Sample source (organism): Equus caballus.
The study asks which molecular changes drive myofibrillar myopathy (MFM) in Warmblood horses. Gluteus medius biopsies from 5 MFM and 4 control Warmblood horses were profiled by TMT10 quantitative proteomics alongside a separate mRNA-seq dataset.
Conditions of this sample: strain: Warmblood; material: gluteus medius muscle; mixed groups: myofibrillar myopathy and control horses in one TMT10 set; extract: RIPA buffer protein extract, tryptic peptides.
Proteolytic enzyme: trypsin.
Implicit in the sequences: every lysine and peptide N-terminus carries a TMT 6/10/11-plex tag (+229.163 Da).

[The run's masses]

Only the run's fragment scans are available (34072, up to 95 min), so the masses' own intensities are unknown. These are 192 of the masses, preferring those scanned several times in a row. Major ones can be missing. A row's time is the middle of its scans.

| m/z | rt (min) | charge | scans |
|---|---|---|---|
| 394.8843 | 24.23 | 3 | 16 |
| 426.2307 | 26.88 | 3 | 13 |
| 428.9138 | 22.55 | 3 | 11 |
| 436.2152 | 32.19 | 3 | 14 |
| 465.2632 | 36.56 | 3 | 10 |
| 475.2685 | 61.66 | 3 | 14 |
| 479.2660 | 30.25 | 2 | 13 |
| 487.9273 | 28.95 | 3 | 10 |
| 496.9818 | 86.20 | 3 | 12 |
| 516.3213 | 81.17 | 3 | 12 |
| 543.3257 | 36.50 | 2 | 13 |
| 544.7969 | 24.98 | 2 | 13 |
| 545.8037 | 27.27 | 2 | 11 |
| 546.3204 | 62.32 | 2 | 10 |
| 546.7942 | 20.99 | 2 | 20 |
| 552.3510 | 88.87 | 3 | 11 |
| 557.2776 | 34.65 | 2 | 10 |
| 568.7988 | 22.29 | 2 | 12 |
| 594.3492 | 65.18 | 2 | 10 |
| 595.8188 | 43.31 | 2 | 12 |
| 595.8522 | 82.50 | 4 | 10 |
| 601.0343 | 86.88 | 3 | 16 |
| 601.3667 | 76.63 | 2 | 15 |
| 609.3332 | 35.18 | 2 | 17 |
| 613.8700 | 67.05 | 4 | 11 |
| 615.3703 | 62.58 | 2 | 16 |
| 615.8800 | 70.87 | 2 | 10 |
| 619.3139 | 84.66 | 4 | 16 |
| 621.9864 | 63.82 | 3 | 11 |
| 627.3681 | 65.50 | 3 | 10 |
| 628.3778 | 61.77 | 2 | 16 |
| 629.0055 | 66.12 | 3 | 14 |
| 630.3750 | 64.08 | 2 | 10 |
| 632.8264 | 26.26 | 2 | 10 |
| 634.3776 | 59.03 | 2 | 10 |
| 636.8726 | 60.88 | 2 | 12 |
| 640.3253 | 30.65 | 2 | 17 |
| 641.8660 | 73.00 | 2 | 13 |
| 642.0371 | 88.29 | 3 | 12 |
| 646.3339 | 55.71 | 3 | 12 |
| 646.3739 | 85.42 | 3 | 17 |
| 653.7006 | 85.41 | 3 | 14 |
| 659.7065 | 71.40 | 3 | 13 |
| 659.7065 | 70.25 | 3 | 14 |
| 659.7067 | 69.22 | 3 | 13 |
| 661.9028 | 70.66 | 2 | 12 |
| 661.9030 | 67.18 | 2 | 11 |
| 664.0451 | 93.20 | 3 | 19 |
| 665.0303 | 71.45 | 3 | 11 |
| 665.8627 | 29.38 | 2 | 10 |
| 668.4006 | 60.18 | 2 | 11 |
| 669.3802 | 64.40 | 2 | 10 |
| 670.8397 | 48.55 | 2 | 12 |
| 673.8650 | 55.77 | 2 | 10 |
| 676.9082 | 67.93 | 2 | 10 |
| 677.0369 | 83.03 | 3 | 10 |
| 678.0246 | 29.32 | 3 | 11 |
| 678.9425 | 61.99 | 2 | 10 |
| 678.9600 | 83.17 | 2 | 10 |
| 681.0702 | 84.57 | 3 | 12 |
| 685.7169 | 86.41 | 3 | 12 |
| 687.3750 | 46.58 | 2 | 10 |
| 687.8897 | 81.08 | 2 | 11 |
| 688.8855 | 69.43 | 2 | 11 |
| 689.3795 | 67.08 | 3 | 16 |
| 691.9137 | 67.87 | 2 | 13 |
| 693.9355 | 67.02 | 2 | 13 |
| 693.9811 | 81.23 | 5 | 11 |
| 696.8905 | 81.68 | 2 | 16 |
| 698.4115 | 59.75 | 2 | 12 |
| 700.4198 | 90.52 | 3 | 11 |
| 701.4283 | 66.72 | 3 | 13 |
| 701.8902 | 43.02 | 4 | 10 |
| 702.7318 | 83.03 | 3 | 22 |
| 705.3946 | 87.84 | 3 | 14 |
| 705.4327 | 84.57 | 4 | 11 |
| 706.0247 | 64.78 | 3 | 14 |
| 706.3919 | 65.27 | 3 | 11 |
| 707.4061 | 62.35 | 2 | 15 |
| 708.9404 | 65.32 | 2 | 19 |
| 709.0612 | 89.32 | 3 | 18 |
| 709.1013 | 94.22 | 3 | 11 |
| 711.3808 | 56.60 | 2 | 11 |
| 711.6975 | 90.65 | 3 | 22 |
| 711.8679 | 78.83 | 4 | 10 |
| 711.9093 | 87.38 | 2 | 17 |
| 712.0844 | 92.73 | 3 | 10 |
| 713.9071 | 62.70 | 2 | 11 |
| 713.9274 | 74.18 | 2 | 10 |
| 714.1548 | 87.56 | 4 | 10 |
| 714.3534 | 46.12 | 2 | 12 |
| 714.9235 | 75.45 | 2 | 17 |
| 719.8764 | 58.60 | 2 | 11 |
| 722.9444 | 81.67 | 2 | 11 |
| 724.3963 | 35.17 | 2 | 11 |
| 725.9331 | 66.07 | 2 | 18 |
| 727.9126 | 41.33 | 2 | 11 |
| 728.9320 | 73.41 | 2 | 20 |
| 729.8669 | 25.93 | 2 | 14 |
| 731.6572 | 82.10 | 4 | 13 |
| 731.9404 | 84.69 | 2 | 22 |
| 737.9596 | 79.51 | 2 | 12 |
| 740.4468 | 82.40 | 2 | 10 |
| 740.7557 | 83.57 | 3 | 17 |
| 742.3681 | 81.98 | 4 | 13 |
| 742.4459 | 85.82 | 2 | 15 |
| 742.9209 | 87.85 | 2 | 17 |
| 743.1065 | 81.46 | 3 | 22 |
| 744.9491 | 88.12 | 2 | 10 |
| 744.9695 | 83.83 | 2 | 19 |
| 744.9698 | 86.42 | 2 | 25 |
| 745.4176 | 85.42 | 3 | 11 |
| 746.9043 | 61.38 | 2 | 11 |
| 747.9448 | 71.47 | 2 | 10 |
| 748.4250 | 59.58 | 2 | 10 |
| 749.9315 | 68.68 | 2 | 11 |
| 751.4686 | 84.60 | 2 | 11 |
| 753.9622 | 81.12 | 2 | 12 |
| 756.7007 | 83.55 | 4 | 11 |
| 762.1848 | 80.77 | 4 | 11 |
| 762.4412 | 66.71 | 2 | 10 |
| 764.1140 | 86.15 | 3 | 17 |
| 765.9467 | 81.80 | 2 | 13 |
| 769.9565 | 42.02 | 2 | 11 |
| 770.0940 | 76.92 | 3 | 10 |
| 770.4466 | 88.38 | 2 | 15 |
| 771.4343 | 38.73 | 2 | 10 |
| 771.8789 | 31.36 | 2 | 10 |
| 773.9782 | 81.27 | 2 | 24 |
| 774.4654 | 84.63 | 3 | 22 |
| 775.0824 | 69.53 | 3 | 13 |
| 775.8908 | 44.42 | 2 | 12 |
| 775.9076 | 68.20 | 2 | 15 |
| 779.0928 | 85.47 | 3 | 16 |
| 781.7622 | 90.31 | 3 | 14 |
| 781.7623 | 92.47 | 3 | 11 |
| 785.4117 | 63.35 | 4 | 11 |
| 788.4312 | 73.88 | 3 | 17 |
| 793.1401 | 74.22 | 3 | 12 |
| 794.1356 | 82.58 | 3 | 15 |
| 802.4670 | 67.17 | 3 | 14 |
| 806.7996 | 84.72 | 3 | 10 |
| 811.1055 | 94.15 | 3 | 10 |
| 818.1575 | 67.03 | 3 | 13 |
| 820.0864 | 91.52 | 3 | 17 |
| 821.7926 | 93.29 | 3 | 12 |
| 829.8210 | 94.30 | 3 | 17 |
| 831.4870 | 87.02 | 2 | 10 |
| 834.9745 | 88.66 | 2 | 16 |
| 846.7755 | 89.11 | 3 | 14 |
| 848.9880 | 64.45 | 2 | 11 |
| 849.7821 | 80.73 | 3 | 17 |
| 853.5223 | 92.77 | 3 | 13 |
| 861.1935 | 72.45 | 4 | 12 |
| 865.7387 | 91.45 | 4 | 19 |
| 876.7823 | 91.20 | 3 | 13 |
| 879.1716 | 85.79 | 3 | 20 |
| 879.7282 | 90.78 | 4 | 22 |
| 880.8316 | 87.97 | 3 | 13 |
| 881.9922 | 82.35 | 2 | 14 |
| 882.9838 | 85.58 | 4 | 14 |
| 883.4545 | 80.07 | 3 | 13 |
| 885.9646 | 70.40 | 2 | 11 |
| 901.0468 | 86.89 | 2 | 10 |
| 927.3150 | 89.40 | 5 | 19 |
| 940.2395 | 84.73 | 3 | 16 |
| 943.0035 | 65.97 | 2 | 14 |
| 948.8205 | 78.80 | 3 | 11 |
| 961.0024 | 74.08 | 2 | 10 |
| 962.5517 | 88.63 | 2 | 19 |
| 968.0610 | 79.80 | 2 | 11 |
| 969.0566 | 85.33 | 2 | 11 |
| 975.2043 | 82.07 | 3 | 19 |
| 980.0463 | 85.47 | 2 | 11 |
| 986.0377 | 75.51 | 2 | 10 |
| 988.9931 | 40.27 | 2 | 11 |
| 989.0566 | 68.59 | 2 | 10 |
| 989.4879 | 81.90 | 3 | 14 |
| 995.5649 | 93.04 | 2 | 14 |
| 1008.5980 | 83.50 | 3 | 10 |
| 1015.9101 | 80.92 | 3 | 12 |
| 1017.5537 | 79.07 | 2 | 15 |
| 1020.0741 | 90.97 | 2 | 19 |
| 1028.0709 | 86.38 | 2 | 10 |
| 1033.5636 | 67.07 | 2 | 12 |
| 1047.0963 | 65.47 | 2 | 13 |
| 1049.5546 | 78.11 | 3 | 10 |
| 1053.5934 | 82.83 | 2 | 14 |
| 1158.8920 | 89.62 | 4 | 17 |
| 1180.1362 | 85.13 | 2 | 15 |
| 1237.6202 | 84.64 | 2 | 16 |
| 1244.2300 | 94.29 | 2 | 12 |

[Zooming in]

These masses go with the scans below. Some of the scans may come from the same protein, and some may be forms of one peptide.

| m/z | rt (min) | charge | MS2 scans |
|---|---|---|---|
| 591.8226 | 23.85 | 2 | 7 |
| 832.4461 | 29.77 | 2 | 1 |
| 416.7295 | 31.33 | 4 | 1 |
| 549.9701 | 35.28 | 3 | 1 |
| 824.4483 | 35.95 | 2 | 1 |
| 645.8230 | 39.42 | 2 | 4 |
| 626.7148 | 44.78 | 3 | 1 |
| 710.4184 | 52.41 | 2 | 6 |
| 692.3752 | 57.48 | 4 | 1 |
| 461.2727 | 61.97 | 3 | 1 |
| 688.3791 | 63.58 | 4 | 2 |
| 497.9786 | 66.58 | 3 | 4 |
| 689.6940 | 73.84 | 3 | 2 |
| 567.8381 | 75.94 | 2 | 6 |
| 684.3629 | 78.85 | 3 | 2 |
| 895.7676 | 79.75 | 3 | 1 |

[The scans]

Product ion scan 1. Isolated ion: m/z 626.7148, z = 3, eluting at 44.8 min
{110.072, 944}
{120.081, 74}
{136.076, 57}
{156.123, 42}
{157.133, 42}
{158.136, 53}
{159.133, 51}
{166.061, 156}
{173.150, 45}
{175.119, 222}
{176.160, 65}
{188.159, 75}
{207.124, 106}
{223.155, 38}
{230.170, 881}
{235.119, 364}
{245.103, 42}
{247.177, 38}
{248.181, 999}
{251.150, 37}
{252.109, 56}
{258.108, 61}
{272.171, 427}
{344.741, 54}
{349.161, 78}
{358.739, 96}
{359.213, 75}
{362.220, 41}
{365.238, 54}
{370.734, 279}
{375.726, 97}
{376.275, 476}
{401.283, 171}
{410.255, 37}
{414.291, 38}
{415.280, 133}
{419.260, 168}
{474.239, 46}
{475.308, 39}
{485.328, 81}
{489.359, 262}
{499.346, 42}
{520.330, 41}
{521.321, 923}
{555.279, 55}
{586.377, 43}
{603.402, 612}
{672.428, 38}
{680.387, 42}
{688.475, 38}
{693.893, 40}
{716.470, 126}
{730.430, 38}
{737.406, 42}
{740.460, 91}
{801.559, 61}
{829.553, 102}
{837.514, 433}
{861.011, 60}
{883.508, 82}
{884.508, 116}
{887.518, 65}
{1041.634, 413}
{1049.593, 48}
Sequence: EKIPDPHNLK
Conf.: near certain, 99%
Ion assignments:
  110.072 immonium H
  207.124 internal PH-CO
  230.170 whole tag
  235.119 internal PH
  252.109 internal HN
  349.161 internal PHN
  358.739 b2^2+
  359.213 b1
  362.220 y4-NH3^2+
  370.734 y4^2+
  376.275 y1
  415.280 b3^2+
  419.260 y5^2+
  489.359 y2
  521.321 b5^2+
  586.377 y3-NH3
  603.402 y3
  688.475 a2
  716.470 b2
  740.460 y4
  801.559 a3
  829.553 b3
  837.514 y5
  1041.634 b5
  1049.593 y7

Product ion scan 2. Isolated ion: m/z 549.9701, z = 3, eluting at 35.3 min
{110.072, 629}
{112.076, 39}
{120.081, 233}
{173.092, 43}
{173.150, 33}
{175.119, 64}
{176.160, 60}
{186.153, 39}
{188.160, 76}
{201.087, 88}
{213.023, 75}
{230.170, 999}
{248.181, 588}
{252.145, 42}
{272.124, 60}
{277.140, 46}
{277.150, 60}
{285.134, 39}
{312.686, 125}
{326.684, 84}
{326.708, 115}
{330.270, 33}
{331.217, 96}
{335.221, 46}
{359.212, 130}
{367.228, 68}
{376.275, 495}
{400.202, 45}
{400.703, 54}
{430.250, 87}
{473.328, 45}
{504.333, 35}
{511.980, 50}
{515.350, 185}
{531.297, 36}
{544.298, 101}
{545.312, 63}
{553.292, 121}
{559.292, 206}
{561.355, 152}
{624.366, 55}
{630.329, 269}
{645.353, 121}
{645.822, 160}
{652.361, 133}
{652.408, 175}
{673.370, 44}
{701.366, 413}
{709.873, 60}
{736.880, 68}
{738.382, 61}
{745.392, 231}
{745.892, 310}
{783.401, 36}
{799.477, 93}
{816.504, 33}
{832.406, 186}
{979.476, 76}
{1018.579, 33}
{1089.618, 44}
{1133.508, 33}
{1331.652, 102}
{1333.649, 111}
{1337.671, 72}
Sequence: EAEAAMFHRK
Conf.: near certain, 99%
Ion assignments:
  110.072 immonium H
  120.081 immonium F
  173.092 internal AE-CO
  201.087 internal AE
  230.170 whole tag
  272.124 internal AEA
  285.134 internal FH
  326.708 y3-NH3^2+
  331.217 a1
  335.221 y3^2+
  359.212 b1
  376.275 y1
  430.250 b2
  515.350 y2-NH3
  531.297 a3
  544.298 parent-NH3^3+
  545.312 y7^2+
  559.292 b3
  630.329 b4
  645.353 y9^2+
  652.408 y3-NH3
  673.370 a5
  701.366 b5
  799.477 y4-NH3
  816.504 y4
  832.406 b6
  979.476 b7
  1018.579 y6
  1089.618 y7

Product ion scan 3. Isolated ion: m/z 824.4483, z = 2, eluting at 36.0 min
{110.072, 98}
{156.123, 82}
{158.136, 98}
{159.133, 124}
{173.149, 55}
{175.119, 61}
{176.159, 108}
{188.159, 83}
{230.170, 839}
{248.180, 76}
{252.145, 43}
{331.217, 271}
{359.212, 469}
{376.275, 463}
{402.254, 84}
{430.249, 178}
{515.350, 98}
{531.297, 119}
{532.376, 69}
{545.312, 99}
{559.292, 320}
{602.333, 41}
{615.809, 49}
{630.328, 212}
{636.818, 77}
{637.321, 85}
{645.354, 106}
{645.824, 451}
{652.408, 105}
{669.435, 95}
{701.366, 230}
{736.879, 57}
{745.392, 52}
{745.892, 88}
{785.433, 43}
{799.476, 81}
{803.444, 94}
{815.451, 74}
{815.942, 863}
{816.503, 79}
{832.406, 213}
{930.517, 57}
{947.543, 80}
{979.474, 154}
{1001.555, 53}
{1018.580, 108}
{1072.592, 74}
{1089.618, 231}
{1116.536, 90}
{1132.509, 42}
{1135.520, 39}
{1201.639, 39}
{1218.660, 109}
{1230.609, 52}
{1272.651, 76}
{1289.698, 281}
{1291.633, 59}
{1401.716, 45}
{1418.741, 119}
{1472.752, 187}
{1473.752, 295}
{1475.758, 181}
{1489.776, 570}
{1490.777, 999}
Same neutral mass as scan 2, in a different charge state. The peaks in common include scan 2's b6, b7, y1, y4, y6, y7, y7^2+ and y9^2+.
Sequence: EAEAAMFHRK
Conf.: near certain, 99%
Ion assignments:
  110.072 immonium H
  230.170 whole tag
  331.217 a1
  359.212 b1
  376.275 y1
  402.254 a2
  430.249 b2
  515.350 y2-NH3
  531.297 a3
  532.376 y2
  545.312 y7^2+
  559.292 b3
  602.333 a4
  630.328 b4
  636.818 b9^2+
  637.321 b9^2+ isotope
  645.354 y9^2+
  652.408 y3-NH3
  669.435 y3
  701.366 b5
  799.476 y4-NH3
  815.451 parent-H2O^2+
  815.942 parent-NH3^2+
  816.503 y4
  832.406 b6
  930.517 y5-NH3
  947.543 y5
  979.474 b7
  1001.555 y6-NH3
  1018.580 y6
  1072.592 y7-NH3
  1089.618 y7
  1116.536 b8
  1201.639 y8-NH3
  1218.660 y8
  1289.698 y9

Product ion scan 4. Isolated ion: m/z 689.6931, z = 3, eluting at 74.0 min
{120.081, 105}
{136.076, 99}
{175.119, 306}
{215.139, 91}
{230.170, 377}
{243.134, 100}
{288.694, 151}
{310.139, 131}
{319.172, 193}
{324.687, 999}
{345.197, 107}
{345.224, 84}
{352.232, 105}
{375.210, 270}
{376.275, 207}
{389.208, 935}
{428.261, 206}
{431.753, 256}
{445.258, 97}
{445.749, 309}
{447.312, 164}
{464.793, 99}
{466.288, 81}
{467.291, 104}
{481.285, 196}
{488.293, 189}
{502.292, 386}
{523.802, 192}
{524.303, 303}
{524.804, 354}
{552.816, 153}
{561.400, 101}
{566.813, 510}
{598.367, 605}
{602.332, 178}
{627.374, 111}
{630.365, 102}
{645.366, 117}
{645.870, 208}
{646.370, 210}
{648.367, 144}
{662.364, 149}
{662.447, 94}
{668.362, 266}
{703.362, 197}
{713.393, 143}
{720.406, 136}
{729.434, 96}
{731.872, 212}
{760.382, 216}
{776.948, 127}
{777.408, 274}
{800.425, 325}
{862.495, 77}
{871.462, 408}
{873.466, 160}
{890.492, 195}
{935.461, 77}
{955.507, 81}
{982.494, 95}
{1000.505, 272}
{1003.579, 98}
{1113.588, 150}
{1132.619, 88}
Sequence: RFDEILEASDGIM(ox)VAR
Conf.: near certain, 99%
Ion assignments:
  120.081 immonium F
  175.119 y1
  215.139 internal EI-CO
  230.170 whole tag
  243.134 internal EI
  324.687 b3^2+
  345.224 y3
  389.208 b4^2+
  428.261 y4-CH4SO
  445.749 b5^2+
  502.292 b6^2+
  566.813 b7^2+
  598.367 y6-CH4SO
  602.332 b8^2+
  648.367 b3
  662.364 y6
  668.362 parent-CH4SO^3+
  703.362 b10^2+
  713.393 y7-CH4SO
  731.872 b11^2+
  760.382 b4-NH3
  777.408 b4
  800.425 y8-CH4SO
  862.495 a5
  871.462 y9-CH4SO
  873.466 b5-NH3
  890.492 b5
  935.461 y9
  1000.505 y10-CH4SO
  1003.579 b6
  1113.588 y11-CH4SO
  1132.619 b7

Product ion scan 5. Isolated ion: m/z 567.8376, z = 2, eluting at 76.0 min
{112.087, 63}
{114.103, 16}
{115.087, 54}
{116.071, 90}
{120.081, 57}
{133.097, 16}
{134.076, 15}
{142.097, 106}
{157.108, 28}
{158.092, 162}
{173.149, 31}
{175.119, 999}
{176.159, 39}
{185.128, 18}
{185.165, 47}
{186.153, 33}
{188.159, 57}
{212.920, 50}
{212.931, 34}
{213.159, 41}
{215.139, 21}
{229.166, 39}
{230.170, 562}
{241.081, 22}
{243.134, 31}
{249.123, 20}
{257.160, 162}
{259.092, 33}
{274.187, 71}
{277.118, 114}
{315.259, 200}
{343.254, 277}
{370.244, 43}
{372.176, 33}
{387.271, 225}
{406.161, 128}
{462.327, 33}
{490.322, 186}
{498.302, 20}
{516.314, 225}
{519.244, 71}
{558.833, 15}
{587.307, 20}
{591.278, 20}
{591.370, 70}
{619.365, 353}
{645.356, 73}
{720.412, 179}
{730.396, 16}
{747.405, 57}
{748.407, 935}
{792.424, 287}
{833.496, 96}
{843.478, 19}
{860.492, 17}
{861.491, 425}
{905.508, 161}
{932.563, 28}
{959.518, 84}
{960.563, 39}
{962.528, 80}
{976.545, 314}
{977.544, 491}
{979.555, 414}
Sequence: LFEELVR
Conf.: near certain, 99%
Ion assignments:
  112.087 immonium R-NH3
  120.081 immonium F
  157.108 y1-H2O
  158.092 y1-NH3
  175.119 y1
  185.165 internal LV-CO
  213.159 internal LV
  215.139 internal EL-CO
  230.170 whole tag
  241.081 internal EE-H2O
  243.134 internal EL
  249.123 internal FE-CO
  257.160 y2-NH3
  259.092 internal EE
  274.187 y2
  277.118 internal FE
  315.259 a1
  343.254 b1
  370.244 y3-NH3
  372.176 internal EEL
  387.271 y3
  406.161 internal FEE
  462.327 a2
  490.322 b2
  498.302 y4-H2O
  516.314 y4
  519.244 internal FEEL
  558.833 parent-H2O^2+
  591.370 a3
  619.365 b3
  645.356 y5
  720.412 a4
  730.396 b4-H2O
  748.407 b4
  792.424 y6
  833.496 a5
  843.478 b5-H2O
  861.491 b5
  932.563 a6
  960.563 b6

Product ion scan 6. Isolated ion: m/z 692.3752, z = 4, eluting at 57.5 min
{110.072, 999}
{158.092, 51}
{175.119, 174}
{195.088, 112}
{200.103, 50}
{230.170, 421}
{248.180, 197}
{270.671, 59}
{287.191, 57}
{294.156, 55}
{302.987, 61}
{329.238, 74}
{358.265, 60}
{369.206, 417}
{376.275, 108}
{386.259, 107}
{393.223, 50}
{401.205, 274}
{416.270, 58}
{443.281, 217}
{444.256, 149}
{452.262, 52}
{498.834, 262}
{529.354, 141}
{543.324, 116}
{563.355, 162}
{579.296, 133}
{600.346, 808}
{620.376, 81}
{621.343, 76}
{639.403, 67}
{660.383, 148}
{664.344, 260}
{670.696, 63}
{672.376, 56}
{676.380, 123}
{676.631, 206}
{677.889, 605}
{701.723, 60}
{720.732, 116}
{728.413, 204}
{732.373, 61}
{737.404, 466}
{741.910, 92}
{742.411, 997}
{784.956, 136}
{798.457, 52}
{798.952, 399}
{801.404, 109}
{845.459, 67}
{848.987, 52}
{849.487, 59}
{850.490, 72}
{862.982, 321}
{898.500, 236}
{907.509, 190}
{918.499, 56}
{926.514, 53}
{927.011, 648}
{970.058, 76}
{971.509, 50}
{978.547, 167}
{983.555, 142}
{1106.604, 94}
Sequence: GVGPVKENDEIQAGIHGVVSM(ox)R
Conf.: near certain, 99%
Ion assignments:
  110.072 immonium H
  158.092 y1-NH3
  175.119 y1
  195.088 internal HG
  200.103 internal QA
  230.170 whole tag
  287.191 b1
  294.156 internal HGV
  358.265 a2
  369.206 y7-CH4SO^2+
  386.259 b2
  393.223 internal HGVV
  401.205 y7^2+
  443.281 b3
  444.256 y4-CH4SO
  498.834 b6^2+
  543.324 y5-CH4SO
  563.355 b7^2+
  600.346 y6-CH4SO
  620.376 b8^2+
  639.403 b5
  664.344 y6
  676.380 parent-CH4SO^4+
  676.631 parent-CH4SO^4+ isotope
  677.889 b9^2+
  701.723 b16^3+
  720.732 b17^3+
  737.404 y7-CH4SO
  742.411 b10^2+
  798.952 b11^2+
  801.404 y7
  850.490 y8-CH4SO
  862.982 b12^2+
  898.500 b13^2+
  907.509 y9-CH4SO
  918.499 b14-NH3^2+
  927.011 b14^2+
  971.509 y9
  978.547 y10-CH4SO
  983.555 b15^2+
  1106.604 y11-CH4SO

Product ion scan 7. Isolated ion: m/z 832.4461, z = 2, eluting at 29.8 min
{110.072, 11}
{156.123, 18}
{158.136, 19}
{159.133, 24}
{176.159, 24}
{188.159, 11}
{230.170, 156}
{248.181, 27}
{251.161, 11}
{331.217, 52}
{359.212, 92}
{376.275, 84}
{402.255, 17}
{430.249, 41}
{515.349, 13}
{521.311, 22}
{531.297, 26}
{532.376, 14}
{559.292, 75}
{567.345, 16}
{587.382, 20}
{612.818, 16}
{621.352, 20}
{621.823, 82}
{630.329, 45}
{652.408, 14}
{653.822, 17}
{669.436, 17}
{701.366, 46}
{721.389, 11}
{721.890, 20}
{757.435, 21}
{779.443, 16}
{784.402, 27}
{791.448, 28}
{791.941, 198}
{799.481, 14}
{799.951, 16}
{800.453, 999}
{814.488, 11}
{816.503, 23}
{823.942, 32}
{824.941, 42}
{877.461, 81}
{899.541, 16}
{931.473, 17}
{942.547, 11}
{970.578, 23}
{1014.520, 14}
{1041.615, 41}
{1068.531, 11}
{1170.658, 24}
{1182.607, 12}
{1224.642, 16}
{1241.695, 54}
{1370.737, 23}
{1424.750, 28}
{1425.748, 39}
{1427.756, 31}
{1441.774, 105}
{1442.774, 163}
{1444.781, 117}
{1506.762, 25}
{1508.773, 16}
Against scan 2, this peptide measures about 15.99 Da heavier. Recurring here: scan 2's b1, b2, b3, b4, b5, y1 and y4.
Sequence: EAEAAM(ox)FHRK
Conf.: near certain, 99%
Ion assignments:
  110.072 immonium H
  230.170 whole tag
  331.217 a1
  359.212 b1
  376.275 y1
  402.255 a2
  430.249 b2
  515.349 y2-NH3
  531.297 a3
  532.376 y2
  559.292 b3
  630.329 b4
  652.408 y3-NH3
  669.436 y3
  701.366 b5
  784.402 b6-CH4SO
  799.481 y4-NH3
  800.453 parent-CH4SO^2+
  816.503 y4
  823.942 parent-NH3^2+
  899.541 y5-CH4SO
  931.473 b7-CH4SO
  970.578 y6-CH4SO
  1041.615 y7-CH4SO
  1068.531 b8-CH4SO
  1170.658 y8-CH4SO
  1241.695 y9-CH4SO

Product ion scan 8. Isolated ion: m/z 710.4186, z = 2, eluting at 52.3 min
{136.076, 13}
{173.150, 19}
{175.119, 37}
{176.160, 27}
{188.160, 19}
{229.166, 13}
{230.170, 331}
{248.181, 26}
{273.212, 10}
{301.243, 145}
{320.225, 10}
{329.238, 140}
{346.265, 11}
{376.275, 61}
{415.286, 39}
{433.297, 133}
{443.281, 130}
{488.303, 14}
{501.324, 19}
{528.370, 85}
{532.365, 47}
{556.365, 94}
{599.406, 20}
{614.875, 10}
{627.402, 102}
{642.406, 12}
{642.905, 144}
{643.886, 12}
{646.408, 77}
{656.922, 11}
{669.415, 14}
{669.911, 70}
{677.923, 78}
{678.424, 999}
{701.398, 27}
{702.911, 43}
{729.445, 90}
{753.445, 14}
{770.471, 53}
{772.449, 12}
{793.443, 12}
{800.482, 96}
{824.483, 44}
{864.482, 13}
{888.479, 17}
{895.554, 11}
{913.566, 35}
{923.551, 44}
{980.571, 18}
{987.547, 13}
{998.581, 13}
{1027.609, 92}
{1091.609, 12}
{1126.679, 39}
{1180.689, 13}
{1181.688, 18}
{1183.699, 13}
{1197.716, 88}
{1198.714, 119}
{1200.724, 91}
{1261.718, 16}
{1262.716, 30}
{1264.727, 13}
Sequence: VNLAM(ox)NVGK
Conf.: near certain, 99%
Ion assignments:
  230.170 whole tag
  301.243 a1
  329.238 b1
  376.275 y1
  415.286 a2
  433.297 y2
  443.281 b2
  528.370 a3
  532.365 y3
  556.365 b3
  599.406 a4
  627.402 b4
  646.408 y4
  678.424 parent-CH4SO^2+
  729.445 y5-CH4SO
  793.443 y5
  800.482 y6-CH4SO
  824.483 b6-CH4SO
  864.482 y6
  888.479 b6
  913.566 y7-CH4SO
  923.551 b7-CH4SO
  980.571 b8-CH4SO
  987.547 b7
  1027.609 y8-CH4SO
  1091.609 y8

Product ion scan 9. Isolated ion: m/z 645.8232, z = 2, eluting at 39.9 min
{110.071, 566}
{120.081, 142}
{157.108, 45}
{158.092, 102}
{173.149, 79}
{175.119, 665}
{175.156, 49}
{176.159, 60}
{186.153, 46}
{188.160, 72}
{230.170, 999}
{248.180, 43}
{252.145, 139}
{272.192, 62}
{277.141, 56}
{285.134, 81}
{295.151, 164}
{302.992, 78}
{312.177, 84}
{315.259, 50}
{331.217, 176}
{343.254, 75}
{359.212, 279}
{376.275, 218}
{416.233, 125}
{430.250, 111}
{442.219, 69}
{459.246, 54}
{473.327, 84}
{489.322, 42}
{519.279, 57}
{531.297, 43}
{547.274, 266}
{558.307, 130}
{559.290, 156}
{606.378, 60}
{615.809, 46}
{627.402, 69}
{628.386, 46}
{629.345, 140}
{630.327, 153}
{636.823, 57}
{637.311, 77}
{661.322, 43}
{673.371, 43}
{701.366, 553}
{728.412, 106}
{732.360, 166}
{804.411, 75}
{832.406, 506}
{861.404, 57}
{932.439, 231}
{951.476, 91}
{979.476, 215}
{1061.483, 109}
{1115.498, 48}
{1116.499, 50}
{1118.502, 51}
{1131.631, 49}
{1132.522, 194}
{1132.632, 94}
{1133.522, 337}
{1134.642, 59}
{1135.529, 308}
Against scan 3, this peptide measures about 357.25 Da lighter. Shared peaks include that scan's b1, b2, b3, b4, b5, b6 and b7. Shifted by that mass: that scan's y3 to 312.177 (y2 here), y4 to 459.246 (y3 here), y6 to 661.322 (y5 here), y7 to 732.360 (y6 here), y8 to 861.404 (y7 here).
Sequence: EAEAAMFHR
Conf.: near certain, 99%
Ion assignments:
  110.071 immonium H
  120.081 immonium F
  157.108 y1-H2O
  158.092 y1-NH3
  175.119 y1
  230.170 whole tag
  285.134 internal FH
  295.151 y2-NH3
  312.177 y2
  331.217 a1
  359.212 b1
  430.250 b2
  442.219 y3-NH3
  459.246 y3
  531.297 a3
  559.290 b3
  630.327 b4
  636.823 parent-H2O^2+
  637.311 parent-NH3^2+
  661.322 y5
  673.371 a5
  701.366 b5
  732.360 y6
  804.411 a6
  832.406 b6
  861.404 y7
  932.439 y8
  951.476 a7
  979.476 b7

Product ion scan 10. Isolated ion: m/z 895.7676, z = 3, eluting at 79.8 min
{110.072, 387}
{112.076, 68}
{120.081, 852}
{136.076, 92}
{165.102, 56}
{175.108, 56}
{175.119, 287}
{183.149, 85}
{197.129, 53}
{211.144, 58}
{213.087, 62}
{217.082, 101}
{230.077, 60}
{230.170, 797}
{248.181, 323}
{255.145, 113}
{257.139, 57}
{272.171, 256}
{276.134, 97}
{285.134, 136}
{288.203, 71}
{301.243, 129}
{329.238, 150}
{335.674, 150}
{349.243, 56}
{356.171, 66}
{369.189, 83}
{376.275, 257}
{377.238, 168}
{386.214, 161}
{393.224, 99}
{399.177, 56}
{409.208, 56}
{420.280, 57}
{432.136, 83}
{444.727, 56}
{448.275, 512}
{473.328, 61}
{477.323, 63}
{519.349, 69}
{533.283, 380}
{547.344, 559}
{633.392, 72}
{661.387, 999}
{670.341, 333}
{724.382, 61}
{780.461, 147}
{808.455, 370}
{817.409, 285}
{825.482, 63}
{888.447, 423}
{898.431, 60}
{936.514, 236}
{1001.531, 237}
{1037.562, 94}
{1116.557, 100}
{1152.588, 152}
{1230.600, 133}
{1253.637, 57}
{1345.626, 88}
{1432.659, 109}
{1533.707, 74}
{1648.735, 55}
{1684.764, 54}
Sequence: FAVNFQTDTSDNDIAFHFNPR
Conf.: near certain, 99%
Ion assignments:
  110.072 immonium H
  120.081 immonium F
  175.119 y1
  217.082 internal TD
  230.077 internal DN
  230.170 whole tag
  255.145 y2-NH3
  257.139 internal FH-CO
  272.171 y2
  276.134 internal FQ
  285.134 internal FH
  335.674 y5^2+
  349.243 a1
  356.171 internal AFH
  369.189 y3-NH3
  377.238 b1
  386.214 y3
  399.177 internal HFN
  409.208 y6^2+
  420.280 a2
  432.136 internal SDND
  444.727 y7^2+
  448.275 b2
  519.349 a3
  533.283 y4
  547.344 b3
  633.392 a4
  661.387 b4
  670.341 y5
  780.461 a5
  808.455 b5
  817.409 y6
  888.447 y7
  936.514 b6
  1001.531 y8
  1037.562 b7
  1116.557 y9
  1152.588 b8
  1230.600 y10
  1253.637 b9
  1345.626 y11
  1432.659 y12
  1533.707 y13
  1648.735 y14
  1684.764 b13

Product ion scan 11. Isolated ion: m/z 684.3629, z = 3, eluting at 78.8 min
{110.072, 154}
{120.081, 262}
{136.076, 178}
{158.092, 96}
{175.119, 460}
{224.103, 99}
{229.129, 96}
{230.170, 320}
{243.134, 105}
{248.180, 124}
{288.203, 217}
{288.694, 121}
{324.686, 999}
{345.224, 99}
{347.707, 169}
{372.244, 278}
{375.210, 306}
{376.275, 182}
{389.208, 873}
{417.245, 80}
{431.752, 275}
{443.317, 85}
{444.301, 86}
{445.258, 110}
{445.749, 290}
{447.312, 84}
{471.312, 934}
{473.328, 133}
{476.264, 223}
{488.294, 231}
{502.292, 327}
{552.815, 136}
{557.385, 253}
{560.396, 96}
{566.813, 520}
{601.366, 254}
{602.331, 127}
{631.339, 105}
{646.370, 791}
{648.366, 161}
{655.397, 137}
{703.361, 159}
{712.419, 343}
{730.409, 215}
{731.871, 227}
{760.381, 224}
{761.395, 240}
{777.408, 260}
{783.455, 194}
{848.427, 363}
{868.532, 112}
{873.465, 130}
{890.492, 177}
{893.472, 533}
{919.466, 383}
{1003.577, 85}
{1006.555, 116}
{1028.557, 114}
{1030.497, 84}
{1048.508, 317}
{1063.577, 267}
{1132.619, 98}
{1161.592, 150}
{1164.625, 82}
Compared with scan 4, this peptide measures about 15.99 Da lighter. Recurring here: that scan's b6^2+, b7, b7^2+, b8^2+, b10^2+, b11^2+, y1 and y3. Shifted by that mass: that scan's y6 to 646.370, y9 to 919.466.
Sequence: RFDEILEASDGIMVAR
Conf.: near certain, 99%
Ion assignments:
  120.081 immonium F
  158.092 y1-NH3
  175.119 y1
  229.129 y2-NH3
  230.170 whole tag
  243.134 internal EI
  324.686 b3^2+
  345.224 y3
  389.208 b4^2+
  445.749 b5^2+
  476.264 y4
  502.292 b6^2+
  566.813 b7^2+
  602.331 b8^2+
  631.339 b3-NH3
  646.370 y6
  648.366 b3
  703.361 b10^2+
  731.871 b11^2+
  760.381 b4-NH3
  761.395 y7
  777.408 b4
  848.427 y8
  873.465 b5-NH3
  890.492 b5
  919.466 y9
  1003.577 b6
  1030.497 y10-H2O
  1048.508 y10
  1132.619 b7
  1161.592 y11

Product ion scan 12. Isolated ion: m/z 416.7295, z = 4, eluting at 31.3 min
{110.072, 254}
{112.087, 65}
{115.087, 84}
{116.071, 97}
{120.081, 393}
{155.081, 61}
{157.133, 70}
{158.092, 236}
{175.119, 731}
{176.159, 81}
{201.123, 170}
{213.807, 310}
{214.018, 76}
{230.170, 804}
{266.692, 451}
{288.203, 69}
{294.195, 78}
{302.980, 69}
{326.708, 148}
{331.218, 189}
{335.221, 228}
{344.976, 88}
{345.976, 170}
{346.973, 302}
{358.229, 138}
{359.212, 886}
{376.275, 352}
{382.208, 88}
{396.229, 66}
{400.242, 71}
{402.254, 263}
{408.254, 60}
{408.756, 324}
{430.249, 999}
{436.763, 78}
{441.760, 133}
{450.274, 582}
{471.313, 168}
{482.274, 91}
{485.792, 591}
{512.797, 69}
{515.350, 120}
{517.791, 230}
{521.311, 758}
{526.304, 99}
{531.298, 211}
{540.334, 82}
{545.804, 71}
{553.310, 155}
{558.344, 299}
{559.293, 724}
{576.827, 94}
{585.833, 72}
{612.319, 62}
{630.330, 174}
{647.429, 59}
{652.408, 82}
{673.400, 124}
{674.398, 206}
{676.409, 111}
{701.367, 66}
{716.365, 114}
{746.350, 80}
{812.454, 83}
The same neutral mass as scan 7, at another charge, but 2 min later. The peaks in common include scan 7's b1, b2, b3, b4, b5 and y1.
Sequence: EAEAAM(ox)FHRK
Conf.: near certain, 99%
Ion assignments:
  110.072 immonium H
  112.087 immonium R-NH3
  120.081 immonium F
  230.170 whole tag
  266.692 y2^2+
  326.708 y3-NH3^2+
  331.218 a1
  335.221 y3^2+
  359.212 b1
  376.275 y1
  400.242 y4-NH3^2+
  402.254 a2
  408.756 y4^2+
  430.249 b2
  450.274 y5-CH4SO^2+
  482.274 y5^2+
  485.792 y6-CH4SO^2+
  515.350 y2-NH3
  517.791 y6^2+
  521.311 y7-CH4SO^2+
  531.298 a3
  553.310 y7^2+
  559.293 b3
  612.319 b4-H2O
  630.330 b4
  652.408 y3-NH3
  701.367 b5

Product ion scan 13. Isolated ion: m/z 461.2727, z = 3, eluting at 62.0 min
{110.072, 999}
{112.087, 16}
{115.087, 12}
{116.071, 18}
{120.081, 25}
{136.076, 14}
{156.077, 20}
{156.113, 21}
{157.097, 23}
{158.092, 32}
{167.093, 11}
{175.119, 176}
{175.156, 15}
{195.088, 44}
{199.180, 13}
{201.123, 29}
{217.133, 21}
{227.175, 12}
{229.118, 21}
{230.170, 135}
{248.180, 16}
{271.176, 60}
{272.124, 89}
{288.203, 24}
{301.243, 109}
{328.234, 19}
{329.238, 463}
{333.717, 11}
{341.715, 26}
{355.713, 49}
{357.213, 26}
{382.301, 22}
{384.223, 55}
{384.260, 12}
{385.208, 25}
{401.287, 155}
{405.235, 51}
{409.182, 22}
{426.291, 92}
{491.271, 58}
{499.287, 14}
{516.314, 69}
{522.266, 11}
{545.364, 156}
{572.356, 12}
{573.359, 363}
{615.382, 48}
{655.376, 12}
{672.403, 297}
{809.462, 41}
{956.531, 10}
Sequence: VPFHGVDILR
Conf.: near certain, 99%
Ion assignments:
  110.072 immonium H
  112.087 immonium R-NH3
  120.081 immonium F
  157.097 internal GV
  158.092 y1-NH3
  167.093 internal HG-CO
  175.119 y1
  195.088 internal HG
  199.180 internal IL-CO
  201.123 internal DI-CO
  227.175 internal IL
  229.118 internal DI
  230.170 whole tag
  271.176 y2-NH3
  272.124 internal GVD
  288.203 y2
  301.243 a1
  329.238 b1
  355.713 b4^2+
  384.223 b5^2+
  384.260 y3-NH3
  385.208 internal GVDI
  401.287 y3
  405.235 y7^2+
  409.182 internal HGVD
  426.291 b2
  491.271 b7^2+
  499.287 y4-NH3
  516.314 y4
  545.364 a3
  573.359 b3
  615.382 y5
  655.376 y6-NH3
  672.403 y6
  809.462 y7
  956.531 y8

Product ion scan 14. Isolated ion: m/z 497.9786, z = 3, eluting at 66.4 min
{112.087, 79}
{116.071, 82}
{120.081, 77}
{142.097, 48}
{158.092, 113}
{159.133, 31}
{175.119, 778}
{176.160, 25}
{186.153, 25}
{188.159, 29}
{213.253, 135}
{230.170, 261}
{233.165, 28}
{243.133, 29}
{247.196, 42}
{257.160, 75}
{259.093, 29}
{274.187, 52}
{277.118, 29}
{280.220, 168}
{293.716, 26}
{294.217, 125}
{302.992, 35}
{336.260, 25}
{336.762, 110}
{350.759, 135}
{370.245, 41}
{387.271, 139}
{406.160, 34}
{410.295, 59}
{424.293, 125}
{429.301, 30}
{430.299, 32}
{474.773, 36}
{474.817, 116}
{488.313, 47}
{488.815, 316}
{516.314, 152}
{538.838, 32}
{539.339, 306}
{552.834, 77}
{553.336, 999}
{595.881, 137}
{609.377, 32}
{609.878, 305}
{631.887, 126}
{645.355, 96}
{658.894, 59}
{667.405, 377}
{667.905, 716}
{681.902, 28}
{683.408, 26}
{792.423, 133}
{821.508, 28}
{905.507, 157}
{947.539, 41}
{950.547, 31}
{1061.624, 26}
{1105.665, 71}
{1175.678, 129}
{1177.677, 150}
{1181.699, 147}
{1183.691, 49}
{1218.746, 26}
Compared with scan 5, this peptide measures about 357.25 Da heavier. Shared peaks include that scan's y1, y2, y3, y4, y5 and y6. Shifted by that mass: that scan's b4 to 1105.665 (b5 here), b5 to 1218.746 (b6 here).
Sequence: KLFEELVR
Conf.: near certain, 99%
Ion assignments:
  112.087 immonium R-NH3
  120.081 immonium F
  158.092 y1-NH3
  175.119 y1
  230.170 whole tag
  243.133 internal EL
  257.160 y2-NH3
  259.093 internal EE
  274.187 y2
  277.118 internal FE
  294.217 b1^2+
  350.759 b2^2+
  370.245 y3-NH3
  387.271 y3
  406.160 internal FEE
  424.293 b3^2+
  488.815 b4^2+
  516.314 y4
  553.336 b5^2+
  609.878 b6^2+
  645.355 y5
  792.423 y6
  905.507 y7
  1105.665 b5
  1218.746 b6

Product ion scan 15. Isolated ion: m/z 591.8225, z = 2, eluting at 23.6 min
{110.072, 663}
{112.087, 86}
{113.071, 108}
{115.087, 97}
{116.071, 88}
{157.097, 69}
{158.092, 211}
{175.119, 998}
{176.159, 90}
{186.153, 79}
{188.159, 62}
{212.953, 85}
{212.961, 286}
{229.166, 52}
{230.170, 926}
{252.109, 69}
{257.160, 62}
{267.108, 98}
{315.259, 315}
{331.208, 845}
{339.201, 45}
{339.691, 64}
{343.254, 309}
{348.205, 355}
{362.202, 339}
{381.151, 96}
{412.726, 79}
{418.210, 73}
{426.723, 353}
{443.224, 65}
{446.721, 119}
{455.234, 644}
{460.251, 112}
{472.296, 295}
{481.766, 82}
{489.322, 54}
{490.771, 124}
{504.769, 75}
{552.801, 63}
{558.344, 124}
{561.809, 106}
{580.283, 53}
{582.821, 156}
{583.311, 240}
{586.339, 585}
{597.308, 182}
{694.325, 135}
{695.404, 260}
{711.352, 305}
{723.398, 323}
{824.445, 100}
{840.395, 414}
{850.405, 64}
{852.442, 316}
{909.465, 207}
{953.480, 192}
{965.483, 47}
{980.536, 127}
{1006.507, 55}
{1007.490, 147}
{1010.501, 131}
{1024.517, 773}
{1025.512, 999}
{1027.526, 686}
Sequence: IENHEGVR
Conf.: near certain, 99%
Ion assignments:
  110.072 immonium H
  112.087 immonium R-NH3
  157.097 internal GV
  158.092 y1-NH3
  175.119 y1
  230.170 whole tag
  252.109 internal NH
  257.160 y2-NH3
  267.108 internal HE
  315.259 a1
  331.208 y3
  343.254 b1
  362.202 b4^2+
  381.151 internal ENH
  418.210 b5-NH3^2+
  426.723 b5^2+
  443.224 y4-NH3
  446.721 b6-NH3^2+
  455.234 b6^2+
  460.251 y4
  472.296 b2
  504.769 b7^2+
  558.344 a3
  580.283 y5-NH3
  582.821 parent-H2O^2+
  583.311 parent-NH3^2+
  586.339 b3
  597.308 y5
  694.325 y6-NH3
  695.404 a4
  711.352 y6
  723.398 b4
  824.445 a5
  840.395 y7
  852.442 b5
  909.465 b6

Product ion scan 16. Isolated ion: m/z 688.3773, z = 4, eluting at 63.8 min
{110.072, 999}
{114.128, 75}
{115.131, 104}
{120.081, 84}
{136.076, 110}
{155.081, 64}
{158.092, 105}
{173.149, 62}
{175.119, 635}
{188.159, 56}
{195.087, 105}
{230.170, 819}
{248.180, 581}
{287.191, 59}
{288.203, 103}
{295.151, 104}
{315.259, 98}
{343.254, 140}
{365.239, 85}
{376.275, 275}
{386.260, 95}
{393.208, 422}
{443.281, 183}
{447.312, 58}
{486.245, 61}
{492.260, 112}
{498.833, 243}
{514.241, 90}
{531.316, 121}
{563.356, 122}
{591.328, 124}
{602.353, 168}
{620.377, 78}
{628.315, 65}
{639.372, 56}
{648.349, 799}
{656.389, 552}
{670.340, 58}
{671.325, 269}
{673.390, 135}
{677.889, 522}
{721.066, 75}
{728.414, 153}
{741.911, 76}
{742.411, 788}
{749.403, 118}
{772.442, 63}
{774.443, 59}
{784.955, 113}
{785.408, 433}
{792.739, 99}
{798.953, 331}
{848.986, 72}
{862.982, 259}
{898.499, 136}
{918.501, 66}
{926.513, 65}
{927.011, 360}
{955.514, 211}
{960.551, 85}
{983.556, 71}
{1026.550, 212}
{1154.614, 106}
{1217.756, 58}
Compared with scan 6, this peptide measures about 15.99 Da lighter. The peaks in common include scan 6's b8^2+, b9^2+, b10^2+, b11^2+, b12^2+, b14^2+, b15^2+ and y1. Shifted by that mass, divided by the ion's charge: scan 6's y6 to 648.349, y7 to 785.408, y7^2+ to 393.208, y9 to 955.514.
Sequence: GVGPVKENDEIQAGIHGVVSMR
Conf.: near certain, 99%
Ion assignments:
  110.072 immonium H
  155.081 internal GP
  158.092 y1-NH3
  175.119 y1
  195.087 internal HG
  230.170 whole tag
  287.191 b1
  386.260 b2
  393.208 y7^2+
  443.281 b3
  492.260 y4
  498.833 b6^2+
  563.356 b7^2+
  591.328 y5
  620.377 b8^2+
  648.349 y6
  677.889 b9^2+
  742.411 b10^2+
  785.408 y7
  798.953 b11^2+
  862.982 b12^2+
  898.499 y8
  918.501 b14-NH3^2+
  927.011 b14^2+
  955.514 y9
  983.556 b15^2+
  1026.550 y10
  1154.614 y11

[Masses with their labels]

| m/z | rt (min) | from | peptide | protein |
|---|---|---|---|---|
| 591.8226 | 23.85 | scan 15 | IENHEGVR | PKM |
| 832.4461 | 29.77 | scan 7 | EAEAAM(ox)FHRK | PKM |
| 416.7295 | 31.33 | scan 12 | EAEAAM(ox)FHRK | PKM |
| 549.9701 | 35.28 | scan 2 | EAEAAMFHRK | PKM |
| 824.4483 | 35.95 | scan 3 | EAEAAMFHRK | PKM |
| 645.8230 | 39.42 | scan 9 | EAEAAMFHR | PKM |
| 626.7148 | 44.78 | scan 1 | EKIPDPHNLK | FAHD1 |
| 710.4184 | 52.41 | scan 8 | VNLAM(ox)NVGK | PKM |
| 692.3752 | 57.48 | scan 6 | GVGPVKENDEIQAGIHGVVSM(ox)R | FAHD1 |
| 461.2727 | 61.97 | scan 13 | VPFHGVDILR | Galectin (F6VZR0) |
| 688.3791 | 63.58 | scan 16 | GVGPVKENDEIQAGIHGVVSMR | FAHD1 |
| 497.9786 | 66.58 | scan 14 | KLFEELVR | PKM |
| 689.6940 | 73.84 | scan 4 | RFDEILEASDGIM(ox)VAR | PKM |
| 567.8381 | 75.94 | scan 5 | LFEELVR | PKM |
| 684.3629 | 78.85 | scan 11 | RFDEILEASDGIMVAR | PKM |
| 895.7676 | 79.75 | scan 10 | FAVNFQTDTSDNDIAFHFNPR | Galectin (F6VZR0) |

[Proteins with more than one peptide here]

- Scans 1, 6 and 16: 2 peptides of Oxaloacetate tautomerase FAHD1, mitochondrial (FAHD1, F7A6M5). These scans cover residues 135-144 and 192-213 of its 221 residues.
- Scans 2, 3, 4, 5, 7, 8, 9, 11, 12, 14 and 15: 7 peptides of Pyruvate kinase (PKM, A0A5F5PZ03). These scans cover residues 337-360, 450-466 and 556-564 of its 597 residues.
- Scans 10 and 13: 2 peptides of Galectin (F6VZR0). These scans cover residues 47-67 and 128-137 of its 361 residues.